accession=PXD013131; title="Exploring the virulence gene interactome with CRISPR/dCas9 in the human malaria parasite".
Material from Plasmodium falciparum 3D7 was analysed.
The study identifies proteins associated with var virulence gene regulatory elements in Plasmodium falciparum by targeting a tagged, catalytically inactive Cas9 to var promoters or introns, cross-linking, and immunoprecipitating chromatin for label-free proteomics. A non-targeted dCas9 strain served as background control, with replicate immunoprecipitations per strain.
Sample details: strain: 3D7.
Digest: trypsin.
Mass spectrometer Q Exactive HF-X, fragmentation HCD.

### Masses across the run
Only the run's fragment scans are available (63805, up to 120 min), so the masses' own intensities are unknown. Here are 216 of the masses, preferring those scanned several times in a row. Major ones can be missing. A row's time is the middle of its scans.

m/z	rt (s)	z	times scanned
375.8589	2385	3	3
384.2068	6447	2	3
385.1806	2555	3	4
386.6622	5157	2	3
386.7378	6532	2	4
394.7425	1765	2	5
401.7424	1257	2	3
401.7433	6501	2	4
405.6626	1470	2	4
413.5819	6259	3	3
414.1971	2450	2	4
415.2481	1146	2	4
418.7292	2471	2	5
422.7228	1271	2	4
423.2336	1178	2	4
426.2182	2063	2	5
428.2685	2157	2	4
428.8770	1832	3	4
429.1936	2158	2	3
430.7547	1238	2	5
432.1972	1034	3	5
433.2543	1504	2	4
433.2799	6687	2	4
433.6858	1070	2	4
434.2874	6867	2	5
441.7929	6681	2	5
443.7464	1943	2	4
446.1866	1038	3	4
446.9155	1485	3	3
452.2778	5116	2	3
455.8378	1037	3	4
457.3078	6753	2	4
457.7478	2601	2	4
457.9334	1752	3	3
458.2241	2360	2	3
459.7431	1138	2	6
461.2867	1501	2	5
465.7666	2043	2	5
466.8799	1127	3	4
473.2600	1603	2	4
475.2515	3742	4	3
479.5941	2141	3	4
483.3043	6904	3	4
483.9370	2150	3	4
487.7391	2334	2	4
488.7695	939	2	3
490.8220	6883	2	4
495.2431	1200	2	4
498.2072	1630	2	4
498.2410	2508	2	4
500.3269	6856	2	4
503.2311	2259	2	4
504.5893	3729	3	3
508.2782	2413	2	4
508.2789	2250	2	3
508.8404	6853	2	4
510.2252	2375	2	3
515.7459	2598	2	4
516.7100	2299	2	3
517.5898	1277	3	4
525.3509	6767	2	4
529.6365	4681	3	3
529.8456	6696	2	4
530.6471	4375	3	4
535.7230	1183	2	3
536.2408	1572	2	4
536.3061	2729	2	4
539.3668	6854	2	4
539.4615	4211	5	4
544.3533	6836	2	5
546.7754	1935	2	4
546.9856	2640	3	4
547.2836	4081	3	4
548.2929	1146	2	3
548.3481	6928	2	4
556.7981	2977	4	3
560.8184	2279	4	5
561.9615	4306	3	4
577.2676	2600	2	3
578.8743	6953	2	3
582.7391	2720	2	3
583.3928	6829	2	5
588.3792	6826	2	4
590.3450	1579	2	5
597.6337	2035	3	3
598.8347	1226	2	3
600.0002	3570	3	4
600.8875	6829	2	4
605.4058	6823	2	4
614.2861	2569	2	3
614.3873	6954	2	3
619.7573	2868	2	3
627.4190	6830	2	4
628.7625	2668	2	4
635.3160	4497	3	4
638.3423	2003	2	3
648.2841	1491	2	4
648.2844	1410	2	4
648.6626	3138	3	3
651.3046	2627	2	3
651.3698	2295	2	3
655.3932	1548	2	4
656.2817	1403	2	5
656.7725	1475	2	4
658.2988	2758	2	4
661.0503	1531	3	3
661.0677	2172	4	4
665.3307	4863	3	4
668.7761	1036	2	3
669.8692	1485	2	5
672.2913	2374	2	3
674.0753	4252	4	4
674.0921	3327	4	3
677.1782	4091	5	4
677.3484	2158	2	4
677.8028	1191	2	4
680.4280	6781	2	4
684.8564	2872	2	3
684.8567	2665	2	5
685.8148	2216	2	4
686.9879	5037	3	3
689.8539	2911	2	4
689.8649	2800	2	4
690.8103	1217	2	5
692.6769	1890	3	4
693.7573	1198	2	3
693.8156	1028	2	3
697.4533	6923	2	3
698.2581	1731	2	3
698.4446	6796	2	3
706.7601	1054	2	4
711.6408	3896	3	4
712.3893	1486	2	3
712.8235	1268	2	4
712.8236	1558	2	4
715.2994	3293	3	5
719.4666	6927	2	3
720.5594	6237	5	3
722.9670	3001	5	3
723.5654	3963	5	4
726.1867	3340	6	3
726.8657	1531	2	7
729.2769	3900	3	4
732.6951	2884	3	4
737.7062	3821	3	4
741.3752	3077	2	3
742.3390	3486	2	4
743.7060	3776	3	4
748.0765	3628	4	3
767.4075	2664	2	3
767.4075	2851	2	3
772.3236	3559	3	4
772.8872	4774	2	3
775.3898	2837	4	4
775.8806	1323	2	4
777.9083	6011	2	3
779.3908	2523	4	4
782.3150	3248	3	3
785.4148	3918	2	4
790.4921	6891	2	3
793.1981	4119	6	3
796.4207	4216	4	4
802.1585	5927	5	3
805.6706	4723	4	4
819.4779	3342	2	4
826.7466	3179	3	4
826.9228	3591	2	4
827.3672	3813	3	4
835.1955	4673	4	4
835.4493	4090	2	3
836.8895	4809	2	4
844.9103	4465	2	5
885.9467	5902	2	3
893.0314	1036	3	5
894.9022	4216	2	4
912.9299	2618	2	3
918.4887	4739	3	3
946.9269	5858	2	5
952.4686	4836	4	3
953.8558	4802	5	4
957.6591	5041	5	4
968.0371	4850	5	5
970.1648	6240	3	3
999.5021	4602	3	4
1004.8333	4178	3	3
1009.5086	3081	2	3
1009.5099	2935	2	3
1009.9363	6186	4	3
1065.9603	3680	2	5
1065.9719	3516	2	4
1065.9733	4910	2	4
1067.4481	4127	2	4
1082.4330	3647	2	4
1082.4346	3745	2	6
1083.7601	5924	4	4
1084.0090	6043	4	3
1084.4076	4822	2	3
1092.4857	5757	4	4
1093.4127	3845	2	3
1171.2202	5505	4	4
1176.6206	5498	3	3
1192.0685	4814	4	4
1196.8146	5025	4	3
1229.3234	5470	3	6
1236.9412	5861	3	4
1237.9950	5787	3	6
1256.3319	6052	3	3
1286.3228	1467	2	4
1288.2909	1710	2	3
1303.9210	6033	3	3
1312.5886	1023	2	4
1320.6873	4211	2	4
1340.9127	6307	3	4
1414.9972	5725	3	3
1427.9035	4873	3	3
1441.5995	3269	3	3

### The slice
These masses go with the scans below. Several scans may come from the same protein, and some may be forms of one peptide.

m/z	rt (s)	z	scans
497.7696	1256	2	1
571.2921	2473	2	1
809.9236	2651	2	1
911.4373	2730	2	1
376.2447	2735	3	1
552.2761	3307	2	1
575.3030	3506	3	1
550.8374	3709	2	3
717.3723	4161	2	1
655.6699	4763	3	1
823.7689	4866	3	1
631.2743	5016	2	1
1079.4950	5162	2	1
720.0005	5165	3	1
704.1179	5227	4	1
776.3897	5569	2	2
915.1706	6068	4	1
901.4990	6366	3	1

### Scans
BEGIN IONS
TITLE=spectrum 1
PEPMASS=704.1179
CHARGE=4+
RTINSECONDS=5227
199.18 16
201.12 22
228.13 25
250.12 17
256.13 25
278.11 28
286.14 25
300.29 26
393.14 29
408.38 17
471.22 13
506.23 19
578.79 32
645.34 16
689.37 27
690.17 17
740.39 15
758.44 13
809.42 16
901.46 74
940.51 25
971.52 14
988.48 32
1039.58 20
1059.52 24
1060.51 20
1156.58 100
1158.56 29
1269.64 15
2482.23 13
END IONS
Sequences that fit:
* GIDVQQVSLVINYDLPASPDTYIHR, probability 90%
Protein: RNA helicase (PF3D7_1468700, Q8IKF0)
Assigned peaks:
- y5, 689.37
- y7, 901.46
- y8, 988.48
- y9, 1059.52
- y10, 1156.58
- y10^2+, 578.79
- y11, 1269.64
- b3, 286.14
- b7, 740.39
- b9, 940.51
- b10, 1039.58
- b8-18, 809.42
- SL internal, 201.12
- VQ internal, 228.13
- NY-28 internal, 250.12
- PAS internal, 256.13
- NY internal, 278.11
- NYD internal, 393.14
- DVQQ internal, 471.22
- INYD internal, 506.23

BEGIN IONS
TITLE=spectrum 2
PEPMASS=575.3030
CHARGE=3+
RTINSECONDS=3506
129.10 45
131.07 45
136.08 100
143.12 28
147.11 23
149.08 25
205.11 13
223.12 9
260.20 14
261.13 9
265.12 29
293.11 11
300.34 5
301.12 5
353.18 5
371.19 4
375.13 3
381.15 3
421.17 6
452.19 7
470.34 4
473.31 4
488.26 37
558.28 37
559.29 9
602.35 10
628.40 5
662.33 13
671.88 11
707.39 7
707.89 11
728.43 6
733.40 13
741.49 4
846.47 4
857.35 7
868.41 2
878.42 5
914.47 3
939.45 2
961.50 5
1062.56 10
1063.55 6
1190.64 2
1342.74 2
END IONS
Sequences that fit:
* YEQLKTDLMENVIK, probability 99%
Protein: S-adenosylmethionine synthase (PF3D7_0922200, Q7K6A4)
Assigned peaks:
- y1, 147.11
- y2, 260.20
- y4, 473.31
- y5, 602.35
- y6, 733.40
- y7, 846.47
- y8, 961.50
- y9, 1062.56
- y10, 1190.64
- b2, 293.11
- b3, 421.17
- b7, 878.42
- y1-18, 129.10
- y12-18^2+, 707.39
- y12-17^2+, 707.89
- a2, 265.12
- EQL-18 internal, 353.18
- EQL internal, 371.19
- MEN internal, 375.13
- Imm-Y, 136.08

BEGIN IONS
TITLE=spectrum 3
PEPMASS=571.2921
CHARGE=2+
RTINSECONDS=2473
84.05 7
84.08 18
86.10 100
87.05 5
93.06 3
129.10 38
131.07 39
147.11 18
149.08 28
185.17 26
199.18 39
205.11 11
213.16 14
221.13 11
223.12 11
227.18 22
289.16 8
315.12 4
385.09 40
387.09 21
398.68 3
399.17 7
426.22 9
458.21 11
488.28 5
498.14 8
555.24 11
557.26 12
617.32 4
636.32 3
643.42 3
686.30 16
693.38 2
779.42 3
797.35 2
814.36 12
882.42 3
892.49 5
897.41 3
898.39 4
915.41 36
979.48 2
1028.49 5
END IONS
Sequences that fit:
* ILTQEMHNR, probability 99%
Protein: RNA helicase (PF3D7_1468700, Q8IKF0)
Assigned peaks:
- y2, 289.16
- y3, 426.22
- y4, 557.26
- y5, 686.30
- y6, 814.36
- y7, 915.41
- y7^2+, 458.21
- y8, 1028.49
- b2, 227.18
- y6-17, 797.35
- y6-18^2+, 398.68
- y6-17^2+, 399.17
- y7-18, 897.41
- y7-17, 898.39
- a2, 199.18
- Imm-E-18, 84.05
- Imm-L/I, 86.10

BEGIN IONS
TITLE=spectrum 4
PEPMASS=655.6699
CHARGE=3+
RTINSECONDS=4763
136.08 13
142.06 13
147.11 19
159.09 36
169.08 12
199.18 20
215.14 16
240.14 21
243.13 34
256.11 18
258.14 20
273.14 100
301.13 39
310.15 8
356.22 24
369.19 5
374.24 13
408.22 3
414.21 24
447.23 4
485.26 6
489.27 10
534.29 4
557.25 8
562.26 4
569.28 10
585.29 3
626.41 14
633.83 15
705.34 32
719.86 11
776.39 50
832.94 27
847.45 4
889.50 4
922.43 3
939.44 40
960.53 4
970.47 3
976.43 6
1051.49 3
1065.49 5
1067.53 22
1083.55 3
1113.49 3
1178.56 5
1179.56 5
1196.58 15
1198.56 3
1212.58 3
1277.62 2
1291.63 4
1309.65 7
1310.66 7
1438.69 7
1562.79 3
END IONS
Sequences that fit:
* NWIIEIEKYASEDVQK, probability 99%
Protein: Ras-related protein Rab-1B (PF3D7_0512600, A0A5K1K8H7)
Assigned peaks:
- y1, 147.11
- y3, 374.24
- y4, 489.27
- y6, 705.34
- y8, 939.44
- y9, 1067.53
- y10, 1196.58
- y11, 1309.65
- y12^2+, 719.86
- y14^2+, 832.94
- b2, 301.13
- b3, 414.21
- y2-17, 258.14
- y10-17, 1179.56
- a2, 273.14
- IE-28 internal, 215.14
- IE internal, 243.13
- IIE internal, 356.22
- IEIE internal, 485.26
- Imm-Y, 136.08
- Imm-W, 159.09
- y11 M+1, 1310.66

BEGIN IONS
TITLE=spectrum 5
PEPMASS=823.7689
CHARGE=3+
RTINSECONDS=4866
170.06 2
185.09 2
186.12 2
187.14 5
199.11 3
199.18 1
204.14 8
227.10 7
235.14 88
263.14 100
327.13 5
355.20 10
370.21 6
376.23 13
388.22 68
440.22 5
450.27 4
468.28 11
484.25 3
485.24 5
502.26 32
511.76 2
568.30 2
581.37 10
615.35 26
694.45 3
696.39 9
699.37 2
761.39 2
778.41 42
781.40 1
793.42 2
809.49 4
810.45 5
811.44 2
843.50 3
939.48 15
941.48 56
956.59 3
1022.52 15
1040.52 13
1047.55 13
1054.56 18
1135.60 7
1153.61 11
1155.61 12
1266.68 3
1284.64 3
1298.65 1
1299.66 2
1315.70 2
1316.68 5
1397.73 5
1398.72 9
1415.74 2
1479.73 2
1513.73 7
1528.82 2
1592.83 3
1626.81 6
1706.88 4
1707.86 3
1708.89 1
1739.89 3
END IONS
Sequences that fit:
* YVIPEKLLDNETLYYLNPSGK, probability 99%
Protein: S-adenosylmethionine synthase (PF3D7_0922200, Q7K6A4)
Assigned peaks:
- y2, 204.14
- y4, 388.22
- y5, 502.26
- y6, 615.35
- y7, 778.41
- y8, 941.48
- y9, 1054.56
- y10, 1155.61
- y11, 1284.64
- y12, 1398.72
- y13, 1513.73
- y14, 1626.81
- y15, 1739.89
- y18^2+, 1047.55
- y20^2+, 1153.61
- b2, 263.14
- b3, 376.23
- b7, 843.50
- b8, 956.59
- b12, 1415.74
- b13, 1528.82
- y2-18, 186.12
- y4-18, 370.21
- y5-18, 484.25
- y5-17, 485.24
- y7-17, 761.39
- b12-18, 1397.73
- b12-18^2+, 699.37
- a2, 235.14
- PS internal, 185.09
- PE-28 internal, 199.11
- PE internal, 227.10
- YY internal, 327.13
- PEK internal, 355.20
- LYY internal, 440.22
- IPEK internal, 468.28
- PEKLL internal, 581.37
- PEKLLD internal, 696.39

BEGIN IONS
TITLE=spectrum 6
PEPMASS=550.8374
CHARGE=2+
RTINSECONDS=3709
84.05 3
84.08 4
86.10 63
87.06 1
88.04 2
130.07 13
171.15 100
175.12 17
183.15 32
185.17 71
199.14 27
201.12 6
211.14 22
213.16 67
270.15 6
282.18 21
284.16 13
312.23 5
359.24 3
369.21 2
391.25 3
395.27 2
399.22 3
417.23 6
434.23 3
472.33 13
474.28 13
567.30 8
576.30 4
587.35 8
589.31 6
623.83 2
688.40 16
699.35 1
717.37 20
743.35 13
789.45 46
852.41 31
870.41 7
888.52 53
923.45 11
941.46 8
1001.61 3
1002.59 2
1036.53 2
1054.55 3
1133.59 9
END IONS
Sequences that fit:
* VLVTTDLLAR, probability 99%
Protein: RNA helicase (PF3D7_1468700, Q8IKF0)
Assigned peaks:
- y1, 175.12
- y3, 359.24
- y4, 472.33
- y5, 587.35
- y6, 688.40
- y7, 789.45
- y8, 888.52
- y9, 1001.61
- b2, 213.16
- b3, 312.23
- b4-18, 395.27
- a2, 185.17
- VT internal, 201.12
- Imm-L/I, 86.10
- Imm-D, 88.04

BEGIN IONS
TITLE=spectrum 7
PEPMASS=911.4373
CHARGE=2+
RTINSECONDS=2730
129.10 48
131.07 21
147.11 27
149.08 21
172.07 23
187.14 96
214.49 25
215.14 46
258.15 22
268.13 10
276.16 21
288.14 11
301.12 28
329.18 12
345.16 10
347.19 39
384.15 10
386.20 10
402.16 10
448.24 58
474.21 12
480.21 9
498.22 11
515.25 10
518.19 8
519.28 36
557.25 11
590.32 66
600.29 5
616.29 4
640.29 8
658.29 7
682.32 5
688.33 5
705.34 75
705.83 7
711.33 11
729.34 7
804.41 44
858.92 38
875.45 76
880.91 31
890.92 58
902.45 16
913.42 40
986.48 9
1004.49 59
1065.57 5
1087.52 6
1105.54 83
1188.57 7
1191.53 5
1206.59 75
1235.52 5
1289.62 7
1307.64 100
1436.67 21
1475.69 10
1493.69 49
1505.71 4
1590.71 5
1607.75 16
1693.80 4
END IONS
Sequences that fit:
* TLNGETTTEAVDAATAEK, probability 75%
* none of these, probability 25%
Assigned peaks:
- y1, 147.11
- y2, 276.16
- y3, 347.19
- y4, 448.24
- y5, 519.28
- y6, 590.32
- y7, 705.34
- y8, 804.41
- y9, 875.45
- y10, 1004.49
- y11, 1105.54
- y12, 1206.59
- y13, 1307.64
- y14, 1436.67
- y15, 1493.69
- y16, 1607.75
- b2, 215.14
- b3, 329.18
- b4, 386.20
- b5, 515.25
- b6, 616.29
- b15, 1475.69
- y1-18, 129.10
- y2-18, 258.15
- y10-18, 986.48
- y11-18, 1087.52
- y12-18, 1188.57
- y13-18, 1289.62
- y16-17, 1590.71
- b5-17, 498.22
- a2, 187.14
- NG internal, 172.07
- NGE internal, 301.12
- NGET internal, 402.16

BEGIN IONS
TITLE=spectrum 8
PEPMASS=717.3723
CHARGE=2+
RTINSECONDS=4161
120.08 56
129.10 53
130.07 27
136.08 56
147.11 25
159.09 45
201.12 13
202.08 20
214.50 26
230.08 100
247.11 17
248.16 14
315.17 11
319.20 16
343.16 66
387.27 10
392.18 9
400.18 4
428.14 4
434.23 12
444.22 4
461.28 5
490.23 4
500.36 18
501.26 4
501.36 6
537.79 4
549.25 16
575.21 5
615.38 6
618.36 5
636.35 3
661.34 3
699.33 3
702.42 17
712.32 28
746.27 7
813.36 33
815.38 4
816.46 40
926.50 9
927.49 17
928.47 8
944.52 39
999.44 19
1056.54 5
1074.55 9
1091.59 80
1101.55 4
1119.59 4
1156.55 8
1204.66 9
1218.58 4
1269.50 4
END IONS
Sequences that fit:
* NDIFQNSDLVLR, probability 99%
Protein: Phospholipid/glycerol acyltransferase domain-containing protein (PF3D7_1447700, Q8IKZ8)
Assigned peaks:
- y3, 387.27
- y4, 500.36
- y5, 615.38
- y6, 702.42
- y7, 816.46
- y8, 944.52
- y9, 1091.59
- y10, 1204.66
- b2, 230.08
- b3, 343.16
- b4, 490.23
- y8-17, 927.49
- y9-17, 1074.55
- y9-17^2+, 537.79
- a2, 202.08
- a3, 315.17
- Imm-F, 120.08

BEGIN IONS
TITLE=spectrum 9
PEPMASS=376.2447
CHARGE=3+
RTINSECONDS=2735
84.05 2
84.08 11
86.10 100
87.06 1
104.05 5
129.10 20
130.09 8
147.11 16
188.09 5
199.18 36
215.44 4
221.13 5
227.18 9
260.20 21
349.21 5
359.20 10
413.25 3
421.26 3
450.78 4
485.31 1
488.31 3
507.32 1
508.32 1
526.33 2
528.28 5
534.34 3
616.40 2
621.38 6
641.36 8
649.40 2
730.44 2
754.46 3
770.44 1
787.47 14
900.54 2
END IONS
Sequences that fit:
* ILIGNKIDLK, probability 99%
Protein: Ras-related protein Rab-1B (PF3D7_0512600, A0A5K1K8H7)
Assigned peaks:
- y1, 147.11
- y2, 260.20
- y4, 488.31
- y5, 616.40
- y6, 730.44
- y7, 787.47
- y8, 900.54
- y8^2+, 450.78
- y9^2+, 507.32
- b2, 227.18
- y1-18, 129.10
- y1-17, 130.09
- y7-17, 770.44
- a2, 199.18
- IGNK internal, 413.25
- Imm-K-17, 84.08
- Imm-L/I, 86.10
- Imm-N, 87.06

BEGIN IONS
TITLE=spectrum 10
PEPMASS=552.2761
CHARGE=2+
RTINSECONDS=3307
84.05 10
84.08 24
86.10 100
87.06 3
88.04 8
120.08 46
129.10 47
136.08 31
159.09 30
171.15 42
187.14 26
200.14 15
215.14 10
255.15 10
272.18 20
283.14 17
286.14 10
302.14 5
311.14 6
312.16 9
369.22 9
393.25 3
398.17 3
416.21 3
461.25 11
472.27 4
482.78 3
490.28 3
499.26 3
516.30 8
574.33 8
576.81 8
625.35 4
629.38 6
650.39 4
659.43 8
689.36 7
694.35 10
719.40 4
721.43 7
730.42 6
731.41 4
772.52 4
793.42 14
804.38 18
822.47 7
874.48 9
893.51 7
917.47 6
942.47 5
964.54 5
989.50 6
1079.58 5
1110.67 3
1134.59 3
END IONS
Sequences that fit:
* WLDDLGQTR, probability 98%
Protein: Methionine aminopeptidase 2 (PF3D7_1434600, Q8ILB8)
Assigned peaks:
- y4, 461.25
- y5, 574.33
- y6, 689.36
- y7, 804.38
- y8, 917.47
- a2, 272.18
- DLG internal, 286.14
- Imm-Q-17, 84.05
- Imm-L/I, 86.10
- Imm-D, 88.04
- Imm-W, 159.09

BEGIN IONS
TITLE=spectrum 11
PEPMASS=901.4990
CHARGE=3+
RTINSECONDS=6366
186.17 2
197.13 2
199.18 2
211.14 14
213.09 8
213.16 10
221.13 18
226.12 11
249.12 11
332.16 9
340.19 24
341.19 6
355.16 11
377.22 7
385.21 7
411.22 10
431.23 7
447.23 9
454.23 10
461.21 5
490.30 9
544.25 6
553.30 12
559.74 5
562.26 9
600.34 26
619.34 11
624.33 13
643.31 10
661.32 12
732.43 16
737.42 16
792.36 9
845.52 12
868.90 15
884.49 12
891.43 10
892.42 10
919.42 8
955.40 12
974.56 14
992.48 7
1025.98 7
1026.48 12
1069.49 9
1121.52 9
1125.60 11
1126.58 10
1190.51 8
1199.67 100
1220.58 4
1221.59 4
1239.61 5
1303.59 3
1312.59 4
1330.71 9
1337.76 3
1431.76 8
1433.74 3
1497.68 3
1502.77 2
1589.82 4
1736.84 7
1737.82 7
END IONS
Sequences that fit:
* LVP(+15.99)DIQVALFSATMPQEILELTTR via the M+1 peak, probability 90%
Protein: RNA helicase (PF3D7_1468700, Q8IKF0)
Assigned peaks:
- y3, 377.22
- y4, 490.30
- y5, 619.34
- y6, 732.43
- y7, 845.52
- y8, 974.56
- y10^2+, 600.34
- y11, 1330.71
- y12, 1431.76
- y14, 1589.82
- b2, 213.16
- b11, 1199.67
- PQE internal, 355.16

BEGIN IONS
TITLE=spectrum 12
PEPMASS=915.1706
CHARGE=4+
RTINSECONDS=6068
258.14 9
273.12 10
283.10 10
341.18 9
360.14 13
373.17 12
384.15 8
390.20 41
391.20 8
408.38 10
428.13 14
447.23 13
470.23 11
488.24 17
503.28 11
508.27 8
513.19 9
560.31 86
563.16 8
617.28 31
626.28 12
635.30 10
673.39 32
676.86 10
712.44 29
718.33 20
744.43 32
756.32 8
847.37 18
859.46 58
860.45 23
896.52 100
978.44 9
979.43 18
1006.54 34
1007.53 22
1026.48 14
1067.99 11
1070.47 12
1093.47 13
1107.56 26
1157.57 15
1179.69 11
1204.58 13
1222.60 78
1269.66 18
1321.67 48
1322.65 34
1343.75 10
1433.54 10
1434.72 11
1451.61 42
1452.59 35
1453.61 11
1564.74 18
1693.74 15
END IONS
Sequences that fit:
* (+42.01)-STKEETFNNENDIEGNTEEIVDTFDALGLNEK, probability 99%
Protein: RNA helicase (PF3D7_1468700, Q8IKF0)
Assigned peaks:
- y3, 390.20
- y4, 503.28
- y5, 560.31
- y6, 673.39
- y7, 744.43
- y8, 859.46
- y9, 1006.54
- y10, 1107.56
- y11, 1222.60
- y12, 1321.67
- y13, 1434.72
- b4, 488.24
- b5, 617.28
- b6, 718.33
- b8, 979.43
- b9, 1093.47
- b12, 1451.61
- b14, 1693.74
- b14^2+, 847.37
- y2-18, 258.14
- y3-17, 373.17
- y11-18, 1204.58
- b3-18, 341.18
- b4-18, 470.23
- GNT internal, 273.12
- EET internal, 360.14

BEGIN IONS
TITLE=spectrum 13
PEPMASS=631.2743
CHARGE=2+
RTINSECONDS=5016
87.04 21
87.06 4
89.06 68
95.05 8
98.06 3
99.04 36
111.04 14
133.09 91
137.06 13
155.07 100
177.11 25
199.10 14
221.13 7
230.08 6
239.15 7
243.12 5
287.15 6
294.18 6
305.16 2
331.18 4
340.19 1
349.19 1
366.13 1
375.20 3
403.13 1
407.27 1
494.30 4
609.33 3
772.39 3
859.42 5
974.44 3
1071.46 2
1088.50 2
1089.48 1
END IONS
Sequences that fit:
* (+42.01)-MNDSYDSLFK, probability 90%
Protein: Ras-related protein Rab-1B (PF3D7_0512600, A0A5K1K8H7)
Assigned peaks:
- y2, 294.18
- y3, 407.27
- y4, 494.30
- y5, 609.33
- y6, 772.39
- y7, 859.42
- y8, 974.44
- y9, 1088.50
- b3, 403.13
- y9-17, 1071.46
- Imm-N, 87.06

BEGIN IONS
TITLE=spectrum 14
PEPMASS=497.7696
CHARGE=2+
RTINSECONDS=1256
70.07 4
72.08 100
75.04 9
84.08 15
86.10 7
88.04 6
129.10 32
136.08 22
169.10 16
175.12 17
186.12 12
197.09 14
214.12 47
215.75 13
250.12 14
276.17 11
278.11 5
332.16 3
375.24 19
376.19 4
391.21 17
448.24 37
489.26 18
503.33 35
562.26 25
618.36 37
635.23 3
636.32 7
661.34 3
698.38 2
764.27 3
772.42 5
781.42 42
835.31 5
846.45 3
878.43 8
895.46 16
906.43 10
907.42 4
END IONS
Sequences that fit:
* VNYDKVTR, probability 99%
Protein: S-adenosylmethionine synthase (PF3D7_0922200, Q7K6A4)
Assigned peaks:
- y1, 175.12
- y2, 276.17
- y3, 375.24
- y4, 503.33
- y5, 618.36
- y6, 781.42
- y6^2+, 391.21
- y7, 895.46
- y7^2+, 448.24
- b2, 214.12
- y7-17, 878.43
- b2-17, 197.09
- a2, 186.12
- prec-17^2+, 489.26
- NY-28 internal, 250.12
- NY internal, 278.11
- Imm-V, 72.08
- Imm-K-17, 84.08
- Imm-D, 88.04
- Imm-Y, 136.08

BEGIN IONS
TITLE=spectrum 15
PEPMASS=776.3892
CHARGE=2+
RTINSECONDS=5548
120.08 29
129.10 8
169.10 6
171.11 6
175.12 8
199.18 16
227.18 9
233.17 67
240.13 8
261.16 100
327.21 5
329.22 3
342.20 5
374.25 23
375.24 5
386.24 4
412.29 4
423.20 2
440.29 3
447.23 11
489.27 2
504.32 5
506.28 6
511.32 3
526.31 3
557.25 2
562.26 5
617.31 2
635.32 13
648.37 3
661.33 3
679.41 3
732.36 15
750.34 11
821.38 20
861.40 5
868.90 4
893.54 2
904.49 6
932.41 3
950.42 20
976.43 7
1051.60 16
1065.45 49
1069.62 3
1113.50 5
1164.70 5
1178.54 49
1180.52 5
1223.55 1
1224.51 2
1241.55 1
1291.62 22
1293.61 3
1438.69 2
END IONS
Sequences that fit:
* LFILDEADEMLSR, probability 99%
Protein: RNA helicase (PF3D7_1468700, Q8IKF0)
Assigned peaks:
- y1, 175.12
- y4, 506.28
- y5, 635.32
- y6, 750.34
- y7, 821.38
- y8, 950.42
- y9, 1065.45
- y10, 1178.54
- y11, 1291.62
- y12, 1438.69
- b2, 261.16
- b3, 374.25
- y5-18, 617.31
- y8-18, 932.41
- a2, 233.17
- IL-28 internal, 199.18
- IL internal, 227.18
- ILD internal, 342.20
- FILD internal, 489.27
- Imm-F, 120.08

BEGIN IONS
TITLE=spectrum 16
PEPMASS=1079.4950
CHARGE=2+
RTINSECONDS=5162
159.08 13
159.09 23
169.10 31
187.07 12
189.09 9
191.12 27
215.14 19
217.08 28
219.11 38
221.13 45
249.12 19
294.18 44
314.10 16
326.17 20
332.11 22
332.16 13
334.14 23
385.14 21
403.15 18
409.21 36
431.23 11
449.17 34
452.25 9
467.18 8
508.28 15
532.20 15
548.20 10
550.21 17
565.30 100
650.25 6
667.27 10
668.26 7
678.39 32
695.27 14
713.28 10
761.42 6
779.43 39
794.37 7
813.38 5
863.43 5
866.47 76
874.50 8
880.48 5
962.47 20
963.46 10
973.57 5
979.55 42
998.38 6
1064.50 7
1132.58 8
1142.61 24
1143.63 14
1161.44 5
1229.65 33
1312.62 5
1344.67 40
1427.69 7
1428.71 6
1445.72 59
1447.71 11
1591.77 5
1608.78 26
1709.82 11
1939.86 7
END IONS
Sequences that fit:
* FADDTYTDSYISTIGVDFK, probability 99%
Protein: Ras-related protein Rab-1B (PF3D7_0512600, A0A5K1K8H7)
Assigned peaks:
- y2, 294.18
- y3, 409.21
- y4, 508.28
- y5, 565.30
- y6, 678.39
- y7, 779.43
- y8, 866.47
- y9, 979.55
- y10, 1142.61
- y11, 1229.65
- y12, 1344.67
- y13, 1445.72
- y14, 1608.78
- y15, 1709.82
- y17, 1939.86
- b2, 219.11
- b3, 334.14
- b4, 449.17
- b5, 550.21
- b6, 713.28
- y7-18, 761.42
- y13-18, 1427.69
- y14-17, 1591.77
- b5-18, 532.20
- b6-18, 695.27
- b9-18, 998.38
- b10-18, 1161.44
- a2, 191.12
- AD-28 internal, 159.08
- AD internal, 187.07
- ST internal, 189.09
- TI internal, 215.14
- DT internal, 217.08
- DDT-18 internal, 314.10
- DDT internal, 332.11
- ADDT internal, 403.15
- YTDS internal, 467.18

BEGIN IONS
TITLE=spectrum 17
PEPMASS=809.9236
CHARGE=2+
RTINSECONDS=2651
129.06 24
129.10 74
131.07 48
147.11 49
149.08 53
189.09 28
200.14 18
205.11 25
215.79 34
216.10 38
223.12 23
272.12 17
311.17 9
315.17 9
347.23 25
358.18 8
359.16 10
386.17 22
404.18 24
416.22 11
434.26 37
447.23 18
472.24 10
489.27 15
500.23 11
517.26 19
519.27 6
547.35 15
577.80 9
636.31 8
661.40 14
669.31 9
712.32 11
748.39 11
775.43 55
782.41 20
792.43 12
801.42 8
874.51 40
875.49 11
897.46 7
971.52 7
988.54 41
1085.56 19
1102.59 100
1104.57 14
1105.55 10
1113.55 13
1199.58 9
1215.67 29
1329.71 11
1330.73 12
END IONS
Sequences that fit:
* TSTNINNVNNLSSIK, probability 99%
Protein: Methionine aminopeptidase 2 (PF3D7_1434600, Q8ILB8)
Assigned peaks:
- y1, 147.11
- y3, 347.23
- y4, 434.26
- y5, 547.35
- y6, 661.40
- y7, 775.43
- y9, 988.54
- y10, 1102.59
- y11, 1215.67
- y12, 1329.71
- b2, 189.09
- b4, 404.18
- b5, 517.26
- y1-18, 129.10
- y9-17, 971.52
- y10-17, 1085.56
- b3-18, 272.12
- b4-18, 386.17
- b5-17, 500.23
- prec-17^2+, 801.42
- TN internal, 216.10
- NLS internal, 315.17
- STNI internal, 416.22

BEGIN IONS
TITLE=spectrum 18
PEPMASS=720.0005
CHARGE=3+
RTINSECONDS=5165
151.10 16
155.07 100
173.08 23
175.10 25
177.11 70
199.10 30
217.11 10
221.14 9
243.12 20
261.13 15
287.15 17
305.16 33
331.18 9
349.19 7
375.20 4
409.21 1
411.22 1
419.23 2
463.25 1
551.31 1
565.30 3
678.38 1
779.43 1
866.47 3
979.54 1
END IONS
The same neutral mass as scan 16, in a different charge state and at about the same time. Recurring here: scan 16's y3, y5, y6, y7, y8 and y9.
Sequences that fit:
* FADDTYTDSYISTIGVDFK, probability 90%
Protein: Ras-related protein Rab-1B (PF3D7_0512600, A0A5K1K8H7)
Assigned peaks:
- y3, 409.21
- y5, 565.30
- y6, 678.38
- y7, 779.43
- y8, 866.47
- y9, 979.54
- y6-17^2+, 331.18

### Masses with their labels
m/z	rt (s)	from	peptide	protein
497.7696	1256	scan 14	VNYDKVTR	S-adenosylmethionine synthase (Q7K6A4)
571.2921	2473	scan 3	ILTQEMHNR	RNA helicase (Q8IKF0)
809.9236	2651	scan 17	TSTNINNVNNLSSIK	Methionine aminopeptidase 2 (Q8ILB8)
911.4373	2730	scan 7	TLNGETTTEAVDAATAEK (uncertain)	-
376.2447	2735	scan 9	ILIGNKIDLK	Ras-related protein Rab-1B (A0A5K1K8H7)
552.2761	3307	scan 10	WLDDLGQTR	Methionine aminopeptidase 2 (Q8ILB8)
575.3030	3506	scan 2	YEQLKTDLMENVIK	S-adenosylmethionine synthase (Q7K6A4)
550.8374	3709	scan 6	VLVTTDLLAR	RNA helicase (Q8IKF0)
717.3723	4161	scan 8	NDIFQNSDLVLR	Phospholipid/glycerol acyltransferase domain-containing protein (Q8IKZ8)
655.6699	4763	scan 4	NWIIEIEKYASEDVQK	Ras-related protein Rab-1B (A0A5K1K8H7)
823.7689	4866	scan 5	YVIPEKLLDNETLYYLNPSGK	S-adenosylmethionine synthase (Q7K6A4)
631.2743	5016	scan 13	(+42.01)-MNDSYDSLFK	Ras-related protein Rab-1B (A0A5K1K8H7)
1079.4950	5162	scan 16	FADDTYTDSYISTIGVDFK	Ras-related protein Rab-1B (A0A5K1K8H7)
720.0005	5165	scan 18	FADDTYTDSYISTIGVDFK	Ras-related protein Rab-1B (A0A5K1K8H7)
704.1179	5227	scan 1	GIDVQQVSLVINYDLPASPDTYIHR	RNA helicase (Q8IKF0)
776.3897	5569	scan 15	LFILDEADEMLSR	RNA helicase (Q8IKF0)
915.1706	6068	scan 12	(+42.01)-STKEETFNNENDIEGNTEEIVDTFDALGLNEK	RNA helicase (Q8IKF0)
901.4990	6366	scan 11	LVP(+15.99)DIQVALFSATMPQEILELTTR via the M+1 peak	RNA helicase (Q8IKF0)

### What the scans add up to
- Scans 1, 3, 6, 11, 12 and 15: 6 peptides of RNA helicase (PF3D7_1468700, Q8IKF0). These scans cover residues 2-33, 168-180, 193-216, 277-285 and 315-349 of its 398 residues.
- Scans 2, 5 and 14: 3 peptides of S-adenosylmethionine synthase (PF3D7_0922200, Q7K6A4). These scans cover residues 70-77 and 211-245 of its 402 residues.
- Scans 4, 9, 13, 16 and 18: 4 peptides of Ras-related protein Rab-1B (PF3D7_0512600, A0A5K1K8H7). These scans cover residues 1-10, 28-46 and 101-126 of its 200 residues.
- Scans 10 and 17: 2 peptides of Methionine aminopeptidase 2 (PF3D7_1434600, Q8ILB8). These scans cover residues 20-34 and 569-577 of its 628 residues.